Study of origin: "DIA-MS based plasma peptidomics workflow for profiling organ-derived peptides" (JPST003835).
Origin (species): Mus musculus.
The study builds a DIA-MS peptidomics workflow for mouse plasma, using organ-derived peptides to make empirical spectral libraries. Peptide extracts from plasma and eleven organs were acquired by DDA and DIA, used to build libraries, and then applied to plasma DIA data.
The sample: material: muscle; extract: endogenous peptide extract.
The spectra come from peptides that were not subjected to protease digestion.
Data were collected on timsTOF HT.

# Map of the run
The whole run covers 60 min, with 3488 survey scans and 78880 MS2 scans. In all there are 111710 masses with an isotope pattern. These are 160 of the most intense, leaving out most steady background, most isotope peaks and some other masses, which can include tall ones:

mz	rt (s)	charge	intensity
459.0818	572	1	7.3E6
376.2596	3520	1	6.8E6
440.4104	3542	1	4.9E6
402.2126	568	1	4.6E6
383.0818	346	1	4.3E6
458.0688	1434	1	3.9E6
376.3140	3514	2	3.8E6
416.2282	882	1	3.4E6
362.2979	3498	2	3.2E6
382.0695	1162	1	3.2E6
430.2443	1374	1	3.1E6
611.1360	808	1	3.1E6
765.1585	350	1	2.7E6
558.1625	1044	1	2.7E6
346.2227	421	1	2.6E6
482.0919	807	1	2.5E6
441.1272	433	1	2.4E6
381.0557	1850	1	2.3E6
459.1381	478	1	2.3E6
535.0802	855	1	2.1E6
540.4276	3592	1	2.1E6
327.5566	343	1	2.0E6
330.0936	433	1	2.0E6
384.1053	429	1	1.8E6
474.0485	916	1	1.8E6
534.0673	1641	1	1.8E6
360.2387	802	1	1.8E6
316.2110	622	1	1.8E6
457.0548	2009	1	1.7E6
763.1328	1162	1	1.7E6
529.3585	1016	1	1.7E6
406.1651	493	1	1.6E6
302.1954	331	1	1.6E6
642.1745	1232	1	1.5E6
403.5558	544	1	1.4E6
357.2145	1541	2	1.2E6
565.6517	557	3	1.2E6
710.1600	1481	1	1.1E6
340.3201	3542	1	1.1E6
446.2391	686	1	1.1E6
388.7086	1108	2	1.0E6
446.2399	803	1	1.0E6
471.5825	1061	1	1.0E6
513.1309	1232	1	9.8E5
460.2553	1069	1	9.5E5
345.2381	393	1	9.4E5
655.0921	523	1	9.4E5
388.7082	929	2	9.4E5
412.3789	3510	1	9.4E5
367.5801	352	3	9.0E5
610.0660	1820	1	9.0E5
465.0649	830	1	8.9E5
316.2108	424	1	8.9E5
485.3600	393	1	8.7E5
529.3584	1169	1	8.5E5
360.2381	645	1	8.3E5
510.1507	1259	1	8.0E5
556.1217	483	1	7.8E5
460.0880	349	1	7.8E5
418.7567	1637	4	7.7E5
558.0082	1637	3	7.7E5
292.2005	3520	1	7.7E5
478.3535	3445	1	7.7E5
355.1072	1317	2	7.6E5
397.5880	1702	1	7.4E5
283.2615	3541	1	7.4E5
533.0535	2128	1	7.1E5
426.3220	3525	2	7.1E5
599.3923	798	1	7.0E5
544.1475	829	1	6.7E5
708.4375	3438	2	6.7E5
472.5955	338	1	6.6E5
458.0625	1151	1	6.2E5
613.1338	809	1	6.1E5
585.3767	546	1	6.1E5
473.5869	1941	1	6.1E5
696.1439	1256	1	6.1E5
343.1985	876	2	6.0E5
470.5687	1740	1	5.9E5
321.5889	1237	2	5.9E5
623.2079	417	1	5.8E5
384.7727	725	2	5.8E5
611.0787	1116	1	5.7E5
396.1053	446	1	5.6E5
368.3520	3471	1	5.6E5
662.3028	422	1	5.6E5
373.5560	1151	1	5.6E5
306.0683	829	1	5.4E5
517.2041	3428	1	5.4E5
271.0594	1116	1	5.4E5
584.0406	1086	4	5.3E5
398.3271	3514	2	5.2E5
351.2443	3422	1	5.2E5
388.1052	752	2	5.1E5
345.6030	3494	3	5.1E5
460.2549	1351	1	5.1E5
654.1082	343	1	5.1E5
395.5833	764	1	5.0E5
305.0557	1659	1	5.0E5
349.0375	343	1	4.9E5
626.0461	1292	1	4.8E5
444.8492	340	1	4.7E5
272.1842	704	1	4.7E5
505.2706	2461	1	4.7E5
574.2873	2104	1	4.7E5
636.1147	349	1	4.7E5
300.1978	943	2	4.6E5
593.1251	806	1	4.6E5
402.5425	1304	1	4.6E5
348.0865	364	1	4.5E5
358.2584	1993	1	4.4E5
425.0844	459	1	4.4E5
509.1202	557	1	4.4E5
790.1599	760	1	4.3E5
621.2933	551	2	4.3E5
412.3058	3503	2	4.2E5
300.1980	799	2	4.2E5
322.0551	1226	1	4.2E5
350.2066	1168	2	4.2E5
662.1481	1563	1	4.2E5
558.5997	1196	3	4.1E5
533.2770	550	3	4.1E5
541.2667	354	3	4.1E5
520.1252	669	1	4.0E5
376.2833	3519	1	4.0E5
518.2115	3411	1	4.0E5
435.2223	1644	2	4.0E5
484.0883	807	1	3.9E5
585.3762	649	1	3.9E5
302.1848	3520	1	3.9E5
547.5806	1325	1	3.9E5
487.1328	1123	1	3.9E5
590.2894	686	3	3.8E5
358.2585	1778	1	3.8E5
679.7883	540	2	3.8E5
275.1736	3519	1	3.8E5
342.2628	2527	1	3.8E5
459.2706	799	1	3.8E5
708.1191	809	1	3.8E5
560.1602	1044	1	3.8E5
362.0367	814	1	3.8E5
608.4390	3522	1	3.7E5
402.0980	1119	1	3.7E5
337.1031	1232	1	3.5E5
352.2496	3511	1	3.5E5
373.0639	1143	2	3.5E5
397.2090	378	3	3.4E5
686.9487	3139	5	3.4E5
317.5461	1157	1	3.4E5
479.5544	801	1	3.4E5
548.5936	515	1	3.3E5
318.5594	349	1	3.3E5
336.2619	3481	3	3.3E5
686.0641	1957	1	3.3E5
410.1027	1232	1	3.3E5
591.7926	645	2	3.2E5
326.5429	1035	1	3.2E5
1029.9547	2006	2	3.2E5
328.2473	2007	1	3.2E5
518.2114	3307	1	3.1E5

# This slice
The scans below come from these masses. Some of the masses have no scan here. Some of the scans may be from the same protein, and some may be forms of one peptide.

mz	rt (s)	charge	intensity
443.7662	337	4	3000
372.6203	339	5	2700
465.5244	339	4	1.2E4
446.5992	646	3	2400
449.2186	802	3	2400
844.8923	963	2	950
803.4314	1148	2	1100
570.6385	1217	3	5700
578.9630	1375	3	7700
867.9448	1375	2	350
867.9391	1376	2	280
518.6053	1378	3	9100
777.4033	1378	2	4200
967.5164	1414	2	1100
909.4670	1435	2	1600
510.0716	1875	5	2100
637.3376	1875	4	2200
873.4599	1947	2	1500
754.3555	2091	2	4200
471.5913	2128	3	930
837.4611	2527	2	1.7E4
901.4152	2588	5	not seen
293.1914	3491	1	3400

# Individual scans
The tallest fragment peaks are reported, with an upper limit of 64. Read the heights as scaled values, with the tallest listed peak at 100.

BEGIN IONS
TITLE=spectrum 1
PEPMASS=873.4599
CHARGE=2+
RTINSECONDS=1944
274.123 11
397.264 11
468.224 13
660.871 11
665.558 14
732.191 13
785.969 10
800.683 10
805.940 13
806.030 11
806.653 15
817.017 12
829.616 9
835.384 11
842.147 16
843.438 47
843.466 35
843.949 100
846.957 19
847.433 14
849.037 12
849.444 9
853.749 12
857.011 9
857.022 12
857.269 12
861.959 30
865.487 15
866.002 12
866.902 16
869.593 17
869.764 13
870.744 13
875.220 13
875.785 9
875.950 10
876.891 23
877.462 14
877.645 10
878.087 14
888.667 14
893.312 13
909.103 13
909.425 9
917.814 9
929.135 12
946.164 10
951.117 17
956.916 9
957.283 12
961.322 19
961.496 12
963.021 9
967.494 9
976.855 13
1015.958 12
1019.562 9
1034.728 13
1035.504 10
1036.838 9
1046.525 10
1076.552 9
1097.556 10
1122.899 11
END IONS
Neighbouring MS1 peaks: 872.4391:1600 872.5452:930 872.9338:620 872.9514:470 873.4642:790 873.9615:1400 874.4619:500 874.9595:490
Ion assignments: -
Candidate: no peptide assigned

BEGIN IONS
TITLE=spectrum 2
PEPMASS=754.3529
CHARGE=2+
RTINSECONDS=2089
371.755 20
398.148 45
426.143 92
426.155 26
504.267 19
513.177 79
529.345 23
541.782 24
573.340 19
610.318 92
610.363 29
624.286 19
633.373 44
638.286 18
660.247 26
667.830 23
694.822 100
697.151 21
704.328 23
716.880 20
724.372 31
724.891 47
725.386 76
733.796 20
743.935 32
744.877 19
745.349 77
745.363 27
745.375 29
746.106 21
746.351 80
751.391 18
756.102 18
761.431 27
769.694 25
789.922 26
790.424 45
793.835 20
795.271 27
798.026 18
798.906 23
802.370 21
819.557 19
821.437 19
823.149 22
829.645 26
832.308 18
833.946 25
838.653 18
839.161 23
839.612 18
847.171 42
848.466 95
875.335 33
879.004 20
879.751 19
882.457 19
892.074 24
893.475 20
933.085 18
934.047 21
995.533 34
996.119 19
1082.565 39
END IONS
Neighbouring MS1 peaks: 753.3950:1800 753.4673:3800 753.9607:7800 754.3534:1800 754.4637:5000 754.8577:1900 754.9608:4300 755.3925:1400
Ion assignments: 633.373 y5, 761.431 y7, 848.466 y8, 995.533 y9, 1082.565 y10, 541.782 y10++, 610.318 y11++, 667.830 y12++, 426.143 b3, 513.177 b4, 660.247 b5, 875.335 b8, 638.286 b11++, 694.822 b12++, 398.148 a3, 745.349 precursor-H2O++
Candidate: (+42.01)-MDHSFSGAPRFLT (99%)
Protein: Obscurin (Obscn, A2AAJ9)

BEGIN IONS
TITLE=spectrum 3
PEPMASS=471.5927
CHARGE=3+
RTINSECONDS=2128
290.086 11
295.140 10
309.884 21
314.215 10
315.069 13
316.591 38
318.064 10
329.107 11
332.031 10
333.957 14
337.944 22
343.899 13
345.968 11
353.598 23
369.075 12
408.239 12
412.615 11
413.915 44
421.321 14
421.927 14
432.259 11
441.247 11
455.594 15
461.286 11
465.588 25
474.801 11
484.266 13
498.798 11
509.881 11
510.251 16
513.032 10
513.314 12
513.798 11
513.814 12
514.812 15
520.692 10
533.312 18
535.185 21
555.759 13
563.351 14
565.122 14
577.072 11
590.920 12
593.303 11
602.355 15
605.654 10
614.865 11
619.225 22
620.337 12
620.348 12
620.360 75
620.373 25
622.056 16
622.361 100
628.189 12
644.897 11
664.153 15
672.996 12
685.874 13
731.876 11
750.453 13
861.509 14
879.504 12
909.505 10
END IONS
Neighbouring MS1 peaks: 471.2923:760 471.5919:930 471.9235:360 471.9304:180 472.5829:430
Ion assignments: 622.361 y6, 750.453 y7, 513.314 y9++, 620.360 y11++, 861.509 y8-NH3, 465.588 precursor-H2O+++, 461.286 internal FKKG, 513.814 y9++ M+1
Candidate: (+42.01)-MDVFKKGFSIAK (90%)
Protein: Gamma-synuclein (Sncg, Q9Z0F7)

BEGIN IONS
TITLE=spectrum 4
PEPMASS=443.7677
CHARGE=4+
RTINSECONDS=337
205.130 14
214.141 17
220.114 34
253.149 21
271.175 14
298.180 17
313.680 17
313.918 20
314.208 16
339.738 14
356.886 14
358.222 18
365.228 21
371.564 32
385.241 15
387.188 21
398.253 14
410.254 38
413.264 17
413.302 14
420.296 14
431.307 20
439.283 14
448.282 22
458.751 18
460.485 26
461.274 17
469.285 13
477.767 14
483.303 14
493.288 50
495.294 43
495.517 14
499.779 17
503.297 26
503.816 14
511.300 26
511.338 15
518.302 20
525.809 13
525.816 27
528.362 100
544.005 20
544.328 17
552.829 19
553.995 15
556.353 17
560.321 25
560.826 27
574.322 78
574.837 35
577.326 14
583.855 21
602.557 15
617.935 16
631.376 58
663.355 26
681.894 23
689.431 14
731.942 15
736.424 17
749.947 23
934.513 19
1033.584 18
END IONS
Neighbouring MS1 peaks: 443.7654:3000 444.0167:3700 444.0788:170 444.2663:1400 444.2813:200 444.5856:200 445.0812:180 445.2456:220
Ion assignments: 431.307 y3, 528.362 y4, 631.376 y11++, 681.894 y12++, 410.254 b4, 511.300 b5, 1033.584 b10, 574.322 b11++, 511.338 y4-NH3, 525.809 y9-NH3++, 493.288 b5-H2O, 483.303 a5
Candidate: GRPVTPPRTANPPKKR (90%)
Protein: Serine/threonine-protein phosphatase PP1-beta catalytic subunit (Ppp1cb, P62141)

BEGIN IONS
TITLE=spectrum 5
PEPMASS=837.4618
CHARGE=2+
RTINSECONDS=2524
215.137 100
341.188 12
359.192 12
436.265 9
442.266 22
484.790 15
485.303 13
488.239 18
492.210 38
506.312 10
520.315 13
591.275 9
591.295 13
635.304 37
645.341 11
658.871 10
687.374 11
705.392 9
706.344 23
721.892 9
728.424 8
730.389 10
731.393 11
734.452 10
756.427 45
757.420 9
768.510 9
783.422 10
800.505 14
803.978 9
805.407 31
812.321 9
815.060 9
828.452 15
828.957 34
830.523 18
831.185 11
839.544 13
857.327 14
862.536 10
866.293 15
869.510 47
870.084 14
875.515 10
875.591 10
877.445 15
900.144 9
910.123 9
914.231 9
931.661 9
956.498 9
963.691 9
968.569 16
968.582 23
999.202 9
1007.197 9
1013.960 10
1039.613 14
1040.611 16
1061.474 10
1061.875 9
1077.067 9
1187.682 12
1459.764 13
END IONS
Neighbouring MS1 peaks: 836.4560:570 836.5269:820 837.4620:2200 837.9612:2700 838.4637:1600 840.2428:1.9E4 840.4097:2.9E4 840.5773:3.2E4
Ion assignments: 215.137 y2, 359.192 y4, 488.239 y5, 635.304 y6, 706.344 y7, 805.407 y8, 442.266 b4, 756.427 b8, 869.510 b9, 968.582 b10, 484.790 b10++, 1039.613 b11, 520.315 b11++, 1459.764 b15, 730.389 b15++, 341.188 y4-H2O, 728.424 y15-H2O++, 721.892 b15-NH3++, 828.452 precursor-H2O++, 828.957 precursor-NH3++, 1040.611 b11 M+1
Candidate: AEKLGGSLIVAFEGSPV (99%)
Protein: Destrin (Dstn, Q9R0P5)

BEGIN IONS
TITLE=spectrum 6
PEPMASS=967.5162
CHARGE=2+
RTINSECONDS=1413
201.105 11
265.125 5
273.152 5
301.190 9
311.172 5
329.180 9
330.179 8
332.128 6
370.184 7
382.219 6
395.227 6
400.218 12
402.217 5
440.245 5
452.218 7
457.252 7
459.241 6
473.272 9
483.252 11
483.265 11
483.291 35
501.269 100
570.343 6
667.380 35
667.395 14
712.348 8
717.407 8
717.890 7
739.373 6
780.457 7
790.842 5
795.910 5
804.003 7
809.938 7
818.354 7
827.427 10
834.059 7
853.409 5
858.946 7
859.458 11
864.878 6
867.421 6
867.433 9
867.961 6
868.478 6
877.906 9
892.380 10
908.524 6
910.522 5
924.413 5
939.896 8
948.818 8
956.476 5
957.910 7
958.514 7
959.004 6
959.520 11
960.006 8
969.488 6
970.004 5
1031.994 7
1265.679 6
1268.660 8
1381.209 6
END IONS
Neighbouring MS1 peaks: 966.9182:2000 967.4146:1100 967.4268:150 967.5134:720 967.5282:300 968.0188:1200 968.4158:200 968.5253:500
Ion assignments: 483.291 y5, 667.380 y7, 780.457 y8, 908.524 y9, 1265.679 y13, 329.180 b3, 400.218 b4, 501.269 b5, 827.427 b9, 858.946 y18-NH3++, 311.172 b3-H2O, 483.252 b5-H2O, 739.373 b8-NH3, 301.190 a3, 473.272 a5, 958.514 precursor-H2O++, 959.004 precursor-NH3++, 395.227 internal LPSP
Candidate: SIQATPASAQAQLPSPPAAK (90%)
Protein: Heat shock protein beta-6 (Hspb6, Q5EBG6)

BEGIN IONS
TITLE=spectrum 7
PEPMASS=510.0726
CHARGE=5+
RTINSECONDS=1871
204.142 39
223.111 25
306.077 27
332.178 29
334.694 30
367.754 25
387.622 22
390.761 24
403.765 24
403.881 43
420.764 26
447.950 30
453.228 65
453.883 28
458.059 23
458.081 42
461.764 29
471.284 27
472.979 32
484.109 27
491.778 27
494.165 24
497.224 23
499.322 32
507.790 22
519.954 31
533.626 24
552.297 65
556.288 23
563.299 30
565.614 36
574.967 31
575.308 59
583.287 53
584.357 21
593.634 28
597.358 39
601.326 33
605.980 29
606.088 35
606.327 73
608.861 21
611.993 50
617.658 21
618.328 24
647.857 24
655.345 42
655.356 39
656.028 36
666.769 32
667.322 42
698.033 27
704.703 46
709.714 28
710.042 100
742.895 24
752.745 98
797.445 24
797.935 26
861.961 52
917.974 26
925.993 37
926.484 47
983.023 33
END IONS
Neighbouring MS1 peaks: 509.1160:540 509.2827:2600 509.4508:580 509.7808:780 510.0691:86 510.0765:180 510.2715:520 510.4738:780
Ion assignments: 453.228 y3, 552.297 y4, 667.322 y5, 647.857 y10++, 797.445 y12++, 861.961 y13++, 925.993 y14++, 617.658 y14+++, 655.356 y15+++, 709.714 y16+++, 583.287 b5, 471.284 internal WRK
Candidate: GAYKYIQELWRKKQSDVMRF (90%)
Protein: Large ribosomal subunit protein eL15 (Rpl15, Q9CZM2)

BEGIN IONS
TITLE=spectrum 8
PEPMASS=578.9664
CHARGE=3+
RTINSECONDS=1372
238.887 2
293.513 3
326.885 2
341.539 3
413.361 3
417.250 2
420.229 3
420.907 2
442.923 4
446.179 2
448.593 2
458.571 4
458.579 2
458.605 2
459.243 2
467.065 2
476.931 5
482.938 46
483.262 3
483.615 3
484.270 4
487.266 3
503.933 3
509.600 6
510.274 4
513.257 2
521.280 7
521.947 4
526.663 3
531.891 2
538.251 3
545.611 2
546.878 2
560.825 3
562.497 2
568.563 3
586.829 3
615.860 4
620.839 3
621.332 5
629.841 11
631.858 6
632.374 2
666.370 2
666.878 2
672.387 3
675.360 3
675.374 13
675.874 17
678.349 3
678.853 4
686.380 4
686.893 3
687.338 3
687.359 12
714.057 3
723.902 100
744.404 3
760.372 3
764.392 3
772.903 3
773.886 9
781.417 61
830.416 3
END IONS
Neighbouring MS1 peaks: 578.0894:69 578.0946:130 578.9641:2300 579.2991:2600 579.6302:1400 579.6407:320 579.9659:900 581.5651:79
Ion assignments: 560.825 y11++, 631.858 y13++, 675.374 y14++, 723.902 y15++, 482.938 y15+++, 781.417 y16++, 521.280 y16+++, 773.886 b15++, 830.416 b16++, 666.370 y14-H2O++, 772.903 y16-NH3++, 666.878 y14-H2O++ M+1, 675.874 y14++ M+1
Candidate: (+42.01)-MDPSAALHRRPAGGSLG (90%)
Protein: Ras-related protein Rab-12 (Rab12, P35283)

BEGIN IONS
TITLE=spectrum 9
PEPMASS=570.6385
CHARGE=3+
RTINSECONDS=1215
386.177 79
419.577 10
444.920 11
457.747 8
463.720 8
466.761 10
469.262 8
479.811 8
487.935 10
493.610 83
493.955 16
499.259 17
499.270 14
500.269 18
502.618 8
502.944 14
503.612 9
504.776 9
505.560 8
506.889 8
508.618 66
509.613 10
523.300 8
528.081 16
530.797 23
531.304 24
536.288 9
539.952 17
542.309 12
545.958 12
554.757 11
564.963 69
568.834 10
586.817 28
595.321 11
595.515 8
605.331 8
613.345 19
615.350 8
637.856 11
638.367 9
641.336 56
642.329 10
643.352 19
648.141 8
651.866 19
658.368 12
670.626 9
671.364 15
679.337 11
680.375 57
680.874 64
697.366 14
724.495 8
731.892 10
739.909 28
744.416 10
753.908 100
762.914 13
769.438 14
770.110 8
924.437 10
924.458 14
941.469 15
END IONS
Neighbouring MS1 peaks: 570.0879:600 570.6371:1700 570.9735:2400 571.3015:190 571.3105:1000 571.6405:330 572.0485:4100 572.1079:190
Ion assignments: 941.469 y8, 386.177 b3, 499.259 b4, 641.336 b6, 769.438 b7, 530.797 b9++, 595.321 b10++, 651.866 b11++, 680.375 b12++, 753.908 b13++, 924.437 y8-NH3, 457.747 b8-H2O++, 586.817 b10-NH3++, 643.352 b11-NH3++, 671.364 b12-H2O++, 613.345 a6, 564.963 precursor-NH3+++, 531.304 b9++ M+1, 680.874 b12++ M+1
Candidate: RNDIAAKYKELGFQG (99%)
Protein: Myoglobin (Mb, P04247)

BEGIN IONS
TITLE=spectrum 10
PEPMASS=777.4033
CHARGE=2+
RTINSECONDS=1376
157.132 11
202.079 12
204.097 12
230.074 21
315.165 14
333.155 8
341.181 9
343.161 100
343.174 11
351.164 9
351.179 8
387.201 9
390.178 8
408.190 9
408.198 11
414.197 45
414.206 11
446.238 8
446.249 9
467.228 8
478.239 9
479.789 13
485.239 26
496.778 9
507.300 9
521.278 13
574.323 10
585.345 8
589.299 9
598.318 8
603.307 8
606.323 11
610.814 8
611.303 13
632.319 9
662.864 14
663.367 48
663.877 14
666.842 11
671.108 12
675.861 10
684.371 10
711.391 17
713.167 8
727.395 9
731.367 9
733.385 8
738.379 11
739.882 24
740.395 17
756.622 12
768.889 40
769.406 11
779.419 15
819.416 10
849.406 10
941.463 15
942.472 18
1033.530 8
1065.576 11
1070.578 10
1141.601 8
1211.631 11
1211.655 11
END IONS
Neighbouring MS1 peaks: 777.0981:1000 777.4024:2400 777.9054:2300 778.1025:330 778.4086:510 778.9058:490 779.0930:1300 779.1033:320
Relative to scan 9, this peptide measures about 156.10 Da lighter. The peaks in common include that scan's y8. Moved by the same mass, divided by the ion's charge: that scan's b3 to 230.074 (b2 here), b4 to 343.161 (b3 here), b6 to 485.239 (b5 here), b13++ to 675.861 (b12++ here).
Ion assignments: 204.097 y2, 351.164 y3, 408.190 y4, 521.278 y5, 941.463 y8, 1211.631 y11, 606.323 y11++, 662.864 y12++, 230.074 b2, 343.161 b3, 414.197 b4, 485.239 b5, 1033.530 b9, 675.861 b12++, 739.882 b13++, 333.155 y3-H2O, 390.178 y4-H2O, 467.228 b5-H2O, 666.842 b12-H2O++, 731.367 b13-NH3++, 202.079 a2, 315.165 a3, 768.889 precursor-NH3++, 446.238 internal LGFQ
Candidate: NDIAAKYKELGFQG (99%)
Protein: Myoglobin (Mb, P04247)

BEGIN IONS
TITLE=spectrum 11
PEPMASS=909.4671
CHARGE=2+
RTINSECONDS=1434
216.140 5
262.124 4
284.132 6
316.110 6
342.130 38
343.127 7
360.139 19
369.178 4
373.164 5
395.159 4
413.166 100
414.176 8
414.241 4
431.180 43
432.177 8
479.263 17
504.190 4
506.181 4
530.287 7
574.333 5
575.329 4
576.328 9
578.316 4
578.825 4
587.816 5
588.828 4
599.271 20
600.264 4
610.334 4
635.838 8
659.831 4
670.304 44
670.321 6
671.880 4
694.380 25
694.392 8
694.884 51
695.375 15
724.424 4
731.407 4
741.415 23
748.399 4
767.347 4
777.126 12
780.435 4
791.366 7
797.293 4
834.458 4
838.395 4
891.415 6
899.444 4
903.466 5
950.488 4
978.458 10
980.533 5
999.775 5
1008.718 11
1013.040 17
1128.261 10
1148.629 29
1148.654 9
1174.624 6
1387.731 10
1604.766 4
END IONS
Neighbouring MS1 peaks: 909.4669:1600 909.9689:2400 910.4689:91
Ion assignments: 741.415 y7, 980.533 y10, 1148.629 y12, 610.334 y13++, 1387.731 y15, 694.380 y15++, 780.435 y17++, 360.139 b3, 431.180 b4, 599.271 b6, 670.304 b7, 767.347 b8, 838.395 b9, 342.130 b3-H2O, 413.166 b4-H2O, 891.415 b10-H2O, 369.178 internal APAE, 479.263 internal PAAPAA
Candidate: (+42.01)-SETAPAAPAAPAPAEKTPV (90%)
Protein: Histone H1.4 (H1-4, P43274)

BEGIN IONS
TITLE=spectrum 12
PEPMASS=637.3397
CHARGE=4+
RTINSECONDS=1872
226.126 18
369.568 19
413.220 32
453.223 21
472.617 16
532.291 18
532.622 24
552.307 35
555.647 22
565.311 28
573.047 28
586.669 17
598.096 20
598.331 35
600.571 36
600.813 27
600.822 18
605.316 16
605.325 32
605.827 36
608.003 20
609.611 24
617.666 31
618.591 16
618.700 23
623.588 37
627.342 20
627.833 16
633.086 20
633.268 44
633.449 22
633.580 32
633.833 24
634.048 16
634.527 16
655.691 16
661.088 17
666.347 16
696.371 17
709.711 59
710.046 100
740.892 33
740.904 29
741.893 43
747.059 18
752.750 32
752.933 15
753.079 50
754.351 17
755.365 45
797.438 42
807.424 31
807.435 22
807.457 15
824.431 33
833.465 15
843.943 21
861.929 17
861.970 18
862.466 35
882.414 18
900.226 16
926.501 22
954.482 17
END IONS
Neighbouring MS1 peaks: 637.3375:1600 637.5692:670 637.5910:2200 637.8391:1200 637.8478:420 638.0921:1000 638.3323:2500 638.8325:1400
The same neutral mass as scan 7, in a different charge state and at about the same time. The peaks in common include scan 7's y3, y4, y12++, y13++, y14+++ and y16+++.
Ion assignments: 453.223 y3, 552.307 y4, 754.351 y6, 882.414 y7, 740.892 y11++, 797.438 y12++, 861.970 y13++, 617.666 y14+++, 709.711 y16+++, 605.325 y18++++, 696.371 b6, 824.431 b7, 555.647 b13+++, 598.331 b14+++, 627.342 b15+++, 633.086 precursor-NH3++++, 710.046 y16+++ M+1, 862.466 y13++ M+1
Candidate: GAYKYIQELWRKKQSDVMRF (99%)
Protein: Large ribosomal subunit protein eL15 (Rpl15, Q9CZM2)

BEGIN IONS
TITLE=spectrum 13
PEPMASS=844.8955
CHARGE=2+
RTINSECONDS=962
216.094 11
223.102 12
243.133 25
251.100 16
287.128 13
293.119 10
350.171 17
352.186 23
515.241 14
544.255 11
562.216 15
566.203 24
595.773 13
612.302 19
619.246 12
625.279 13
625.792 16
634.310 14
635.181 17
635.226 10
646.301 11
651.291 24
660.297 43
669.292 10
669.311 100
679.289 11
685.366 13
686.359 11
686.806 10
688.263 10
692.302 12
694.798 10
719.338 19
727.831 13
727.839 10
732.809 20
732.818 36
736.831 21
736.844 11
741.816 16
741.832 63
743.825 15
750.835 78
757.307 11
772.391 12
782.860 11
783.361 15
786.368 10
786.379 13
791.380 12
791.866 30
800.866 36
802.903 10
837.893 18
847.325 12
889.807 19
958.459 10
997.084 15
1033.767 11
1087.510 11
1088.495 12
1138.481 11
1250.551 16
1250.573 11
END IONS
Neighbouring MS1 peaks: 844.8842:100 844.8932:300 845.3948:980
Ion assignments: 352.186 y3, 243.133 b2, 685.366 b6, 772.391 b7, 958.459 b9, 1087.510 b10, 544.255 b10++, 1250.573 b11, 625.792 b11++, 669.311 b12++, 750.835 b13++, 660.297 b12-H2O++, 741.832 b13-H2O++, 791.866 b14-NH3++, 350.171 internal SYV
Candidate: IERSQASADEYSYVA (99%)
Protein: Cullin-2 (Cul2, Q9D4H8)

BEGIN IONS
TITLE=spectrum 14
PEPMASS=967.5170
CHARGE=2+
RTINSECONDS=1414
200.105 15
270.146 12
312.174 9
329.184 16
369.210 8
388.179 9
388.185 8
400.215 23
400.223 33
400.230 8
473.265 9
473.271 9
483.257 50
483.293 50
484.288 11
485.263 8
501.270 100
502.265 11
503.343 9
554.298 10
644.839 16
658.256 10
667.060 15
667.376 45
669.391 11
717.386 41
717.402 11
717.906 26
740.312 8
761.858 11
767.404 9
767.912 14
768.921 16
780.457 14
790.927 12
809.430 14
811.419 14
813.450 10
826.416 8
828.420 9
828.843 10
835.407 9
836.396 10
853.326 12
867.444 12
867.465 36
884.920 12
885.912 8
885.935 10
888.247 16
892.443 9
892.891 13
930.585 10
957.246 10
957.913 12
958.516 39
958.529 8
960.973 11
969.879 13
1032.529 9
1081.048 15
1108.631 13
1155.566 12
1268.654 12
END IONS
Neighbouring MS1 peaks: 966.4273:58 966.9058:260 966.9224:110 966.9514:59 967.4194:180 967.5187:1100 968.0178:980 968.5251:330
The same precursor as scan 6 and at about the same time. Recurring here: that scan's b3, b4, b5, y5, y7 and y8.
Ion assignments: 483.293 y5, 667.376 y7, 780.457 y8, 717.386 y15++, 767.912 y16++, 867.465 y18++, 329.184 b3, 400.223 b4, 501.270 b5, 369.210 y4-NH3, 483.257 b5-H2O, 809.430 b9-H2O, 473.271 a5, 958.516 precursor-H2O++, 200.105 internal QA, 270.146 internal ATP
Candidate: SIQATPASAQAQLPSPPAAK (90%)
Protein: Heat shock protein beta-6 (Hspb6, Q5EBG6)

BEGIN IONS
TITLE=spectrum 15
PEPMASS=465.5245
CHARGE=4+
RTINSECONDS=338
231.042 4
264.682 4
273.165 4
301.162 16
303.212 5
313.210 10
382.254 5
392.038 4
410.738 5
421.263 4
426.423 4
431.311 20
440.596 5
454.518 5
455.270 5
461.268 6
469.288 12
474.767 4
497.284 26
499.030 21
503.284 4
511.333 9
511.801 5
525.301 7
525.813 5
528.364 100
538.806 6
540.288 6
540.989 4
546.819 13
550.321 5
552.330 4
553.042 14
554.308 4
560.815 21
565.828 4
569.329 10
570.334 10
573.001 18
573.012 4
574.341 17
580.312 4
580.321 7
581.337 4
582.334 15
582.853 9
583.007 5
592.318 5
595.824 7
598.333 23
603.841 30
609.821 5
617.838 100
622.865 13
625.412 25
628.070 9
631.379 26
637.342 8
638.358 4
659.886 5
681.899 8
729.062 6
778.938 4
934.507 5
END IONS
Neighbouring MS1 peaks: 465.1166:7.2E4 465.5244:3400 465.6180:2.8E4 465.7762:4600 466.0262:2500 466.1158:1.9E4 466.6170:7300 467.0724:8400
Compared with scan 4, this peptide measures about 87.03 Da heavier. The peaks in common include scan 4's y3, y4, y11++ and y12++. Moved by the same mass, divided by the ion's charge: that scan's b4 to 497.284 (b5 here), b5 to 598.333 (b6 here), b11++ to 617.838 (b12++ here).
Ion assignments: 303.212 y2, 431.311 y3, 528.364 y4, 264.682 y4++, 625.412 y5, 313.210 y5++, 582.853 y10++, 631.379 y11++, 421.263 y11+++, 681.899 y12++, 301.162 b3, 497.284 b5, 598.333 b6, 474.767 b9++, 525.301 b10++, 560.815 b11++, 617.838 b12++, 778.938 b15++, 511.333 y4-NH3, 525.813 y9-NH3++, 574.341 y10-NH3++, 622.865 y11-NH3++, 580.321 b6-H2O, 273.165 a3, 469.288 a5, 570.334 a6, 461.268 precursor-NH3++++, 540.288 internal PRTAN, 637.342 internal PPRTAN
Candidate: SGRPVTPPRTANPPKKR (99%)
Protein: Serine/threonine-protein phosphatase PP1-beta catalytic subunit (Ppp1cb, P62141)

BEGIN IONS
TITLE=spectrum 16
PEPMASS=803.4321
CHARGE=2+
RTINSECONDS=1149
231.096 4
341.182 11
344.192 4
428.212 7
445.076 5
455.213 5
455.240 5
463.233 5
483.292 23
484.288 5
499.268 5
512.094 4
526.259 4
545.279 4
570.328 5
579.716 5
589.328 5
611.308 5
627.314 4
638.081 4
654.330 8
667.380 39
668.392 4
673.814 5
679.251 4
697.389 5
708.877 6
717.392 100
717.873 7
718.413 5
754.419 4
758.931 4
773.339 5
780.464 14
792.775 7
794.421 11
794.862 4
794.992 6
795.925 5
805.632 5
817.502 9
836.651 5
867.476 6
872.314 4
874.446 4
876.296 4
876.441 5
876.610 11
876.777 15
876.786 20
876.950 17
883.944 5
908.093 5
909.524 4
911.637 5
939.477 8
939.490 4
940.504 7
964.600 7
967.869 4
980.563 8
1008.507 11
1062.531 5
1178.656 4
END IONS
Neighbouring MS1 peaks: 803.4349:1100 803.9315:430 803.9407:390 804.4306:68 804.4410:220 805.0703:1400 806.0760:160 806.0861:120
Compared with scan 6, this peptide measures about 328.17 Da lighter. Shared peaks include that scan's y5, y7 and y8.
Ion assignments: 483.292 y5, 570.328 y6, 667.380 y7, 780.464 y8, 1178.656 y12, 717.392 y15++, 341.182 b4, 428.212 b5, 627.314 b7, 939.490 b10, 708.877 y15-NH3++, 794.421 precursor-H2O++
Candidate: ATPASAQAQLPSPPAAK (99%)
Protein: Heat shock protein beta-6 (Hspb6, Q5EBG6)

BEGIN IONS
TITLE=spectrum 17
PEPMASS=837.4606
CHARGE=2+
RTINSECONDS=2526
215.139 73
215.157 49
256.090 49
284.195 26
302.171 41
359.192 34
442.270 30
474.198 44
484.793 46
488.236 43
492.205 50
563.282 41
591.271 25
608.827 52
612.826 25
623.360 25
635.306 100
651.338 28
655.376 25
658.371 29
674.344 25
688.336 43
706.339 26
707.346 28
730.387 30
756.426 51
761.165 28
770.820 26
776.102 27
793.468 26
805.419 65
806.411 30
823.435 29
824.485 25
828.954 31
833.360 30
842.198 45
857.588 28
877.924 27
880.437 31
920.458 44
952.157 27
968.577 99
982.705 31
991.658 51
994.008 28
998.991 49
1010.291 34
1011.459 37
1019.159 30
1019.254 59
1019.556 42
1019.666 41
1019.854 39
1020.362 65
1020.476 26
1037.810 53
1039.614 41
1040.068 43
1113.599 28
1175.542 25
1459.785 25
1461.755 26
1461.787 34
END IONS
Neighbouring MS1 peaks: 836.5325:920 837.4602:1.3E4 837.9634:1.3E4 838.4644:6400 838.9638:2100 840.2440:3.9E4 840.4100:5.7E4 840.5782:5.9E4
The same precursor as scan 5 and at about the same time. Shared peaks include scan 5's b11, b15, b15++, y2, y4, y5, y6 and y7.
Ion assignments: 215.139 y2, 302.171 y3, 359.192 y4, 488.236 y5, 635.306 y6, 706.339 y7, 442.270 b4, 756.426 b8, 968.577 b10, 484.793 b10++, 1039.614 b11, 658.371 b13++, 1459.785 b15, 730.387 b15++, 688.336 y7-H2O, 828.954 precursor-NH3++, 284.195 internal IVA
Candidate: AEKLGGSLIVAFEGSPV (99%)
Protein: Destrin (Dstn, Q9R0P5)

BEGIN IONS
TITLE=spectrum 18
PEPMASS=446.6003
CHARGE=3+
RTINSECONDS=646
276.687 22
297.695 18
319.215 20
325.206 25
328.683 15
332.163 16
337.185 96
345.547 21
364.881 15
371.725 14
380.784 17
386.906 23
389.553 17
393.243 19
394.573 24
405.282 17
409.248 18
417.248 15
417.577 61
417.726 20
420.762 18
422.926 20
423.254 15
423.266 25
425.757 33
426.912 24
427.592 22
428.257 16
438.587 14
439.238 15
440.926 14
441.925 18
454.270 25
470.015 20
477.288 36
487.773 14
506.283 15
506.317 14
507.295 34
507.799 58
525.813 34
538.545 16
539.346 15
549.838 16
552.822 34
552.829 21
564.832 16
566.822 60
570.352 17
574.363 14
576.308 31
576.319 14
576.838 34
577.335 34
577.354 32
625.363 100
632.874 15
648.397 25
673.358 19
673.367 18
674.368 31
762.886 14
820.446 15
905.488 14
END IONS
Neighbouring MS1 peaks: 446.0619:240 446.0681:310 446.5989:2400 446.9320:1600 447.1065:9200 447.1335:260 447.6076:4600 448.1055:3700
Ion assignments: -
Candidate: unassigned

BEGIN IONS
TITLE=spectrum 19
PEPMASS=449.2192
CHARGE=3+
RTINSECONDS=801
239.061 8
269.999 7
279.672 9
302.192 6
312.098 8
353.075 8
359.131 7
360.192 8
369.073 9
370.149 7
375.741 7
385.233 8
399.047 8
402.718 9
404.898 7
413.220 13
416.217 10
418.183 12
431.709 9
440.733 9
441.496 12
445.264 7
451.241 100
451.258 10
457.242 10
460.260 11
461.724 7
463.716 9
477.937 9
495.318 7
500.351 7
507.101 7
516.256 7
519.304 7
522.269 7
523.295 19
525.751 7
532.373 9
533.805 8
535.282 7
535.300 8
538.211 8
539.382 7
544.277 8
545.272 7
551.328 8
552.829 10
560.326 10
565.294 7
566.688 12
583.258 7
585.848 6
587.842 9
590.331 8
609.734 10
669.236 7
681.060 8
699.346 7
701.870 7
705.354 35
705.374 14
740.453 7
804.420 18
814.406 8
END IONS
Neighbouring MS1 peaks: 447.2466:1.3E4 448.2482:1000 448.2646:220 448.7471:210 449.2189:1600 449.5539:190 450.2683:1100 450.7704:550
Ion assignments: 590.331 y5, 705.354 y6, 804.420 y7, 402.718 y7++, 451.241 y8++, 544.277 y9++, 535.282 y9-H2O++
Candidate: EEWPVDETKRG (99%)
Protein: Ubiquinol-cytochrome c reductase complex assembly factor 2 (Uqcc2, Q9CQY6)

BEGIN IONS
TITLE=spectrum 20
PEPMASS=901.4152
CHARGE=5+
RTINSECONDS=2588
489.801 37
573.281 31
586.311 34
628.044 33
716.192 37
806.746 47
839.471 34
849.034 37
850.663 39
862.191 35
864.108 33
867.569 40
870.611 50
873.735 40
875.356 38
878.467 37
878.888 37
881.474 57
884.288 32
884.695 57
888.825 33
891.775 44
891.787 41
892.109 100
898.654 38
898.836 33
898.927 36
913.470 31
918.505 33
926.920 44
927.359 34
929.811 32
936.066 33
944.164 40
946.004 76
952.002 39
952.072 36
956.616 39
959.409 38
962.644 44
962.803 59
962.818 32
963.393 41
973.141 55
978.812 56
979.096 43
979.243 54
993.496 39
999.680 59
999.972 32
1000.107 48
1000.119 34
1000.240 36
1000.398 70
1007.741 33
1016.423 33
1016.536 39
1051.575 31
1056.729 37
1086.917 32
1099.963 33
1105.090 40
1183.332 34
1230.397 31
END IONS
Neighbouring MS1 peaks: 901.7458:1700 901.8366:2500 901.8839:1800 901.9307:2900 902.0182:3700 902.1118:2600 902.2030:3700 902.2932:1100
Ion assignments: -
Candidate: unidentified

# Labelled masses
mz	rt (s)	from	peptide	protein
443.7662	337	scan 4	GRPVTPPRTANPPKKR	Ppp1cb
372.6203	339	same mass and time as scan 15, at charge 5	SGRPVTPPRTANPPKKR	Ppp1cb
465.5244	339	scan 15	SGRPVTPPRTANPPKKR	Ppp1cb
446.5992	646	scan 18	unassigned	-
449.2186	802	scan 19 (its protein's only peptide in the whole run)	EEWPVDETKRG	Uqcc2 (rests on one peptide)
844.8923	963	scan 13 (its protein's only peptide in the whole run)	IERSQASADEYSYVA	Cul2 (rests on one peptide)
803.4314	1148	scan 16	ATPASAQAQLPSPPAAK	Hspb6
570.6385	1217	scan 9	RNDIAAKYKELGFQG	Mb
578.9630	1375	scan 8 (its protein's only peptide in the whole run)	(+42.01)-MDPSAALHRRPAGGSLG	Rab12 (rests on one peptide)
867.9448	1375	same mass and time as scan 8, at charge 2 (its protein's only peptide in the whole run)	(+42.01)-MDPSAALHRRPAGGSLG	Rab12 (rests on one peptide)
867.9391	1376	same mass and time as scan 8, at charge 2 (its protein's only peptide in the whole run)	(+42.01)-MDPSAALHRRPAGGSLG	Rab12 (rests on one peptide)
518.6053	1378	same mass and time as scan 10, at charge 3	NDIAAKYKELGFQG	Mb
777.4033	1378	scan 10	NDIAAKYKELGFQG	Mb
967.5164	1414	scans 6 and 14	SIQATPASAQAQLPSPPAAK	Hspb6
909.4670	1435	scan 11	(+42.01)-SETAPAAPAAPAPAEKTPV	H1-4
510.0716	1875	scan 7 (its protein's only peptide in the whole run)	GAYKYIQELWRKKQSDVMRF	Rpl15 (rests on one peptide)
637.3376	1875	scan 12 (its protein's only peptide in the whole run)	GAYKYIQELWRKKQSDVMRF	Rpl15 (rests on one peptide)
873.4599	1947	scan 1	unassigned	-
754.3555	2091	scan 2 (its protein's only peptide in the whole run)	(+42.01)-MDHSFSGAPRFLT	Obscn (rests on one peptide)
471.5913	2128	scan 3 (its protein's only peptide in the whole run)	(+42.01)-MDVFKKGFSIAK	Sncg (rests on one peptide)
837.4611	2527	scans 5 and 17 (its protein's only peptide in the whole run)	AEKLGGSLIVAFEGSPV	Dstn (rests on one peptide)
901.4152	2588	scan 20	unassigned	-
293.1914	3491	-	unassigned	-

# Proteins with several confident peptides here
- Scans 4 and 15: 2 peptides of Serine/threonine-protein phosphatase PP1-beta catalytic subunit (Ppp1cb, P62141). These scans cover residues 311-327 of its 327 residues.
- Scans 6, 14 and 16: 2 peptides of Heat shock protein beta-6 (Hspb6, Q5EBG6). These scans cover residues 143-162 of its 162 residues.
- Scans 9 and 10: 2 peptides of Myoglobin (Mb, P04247). These scans cover residues 140-154 of its 154 residues.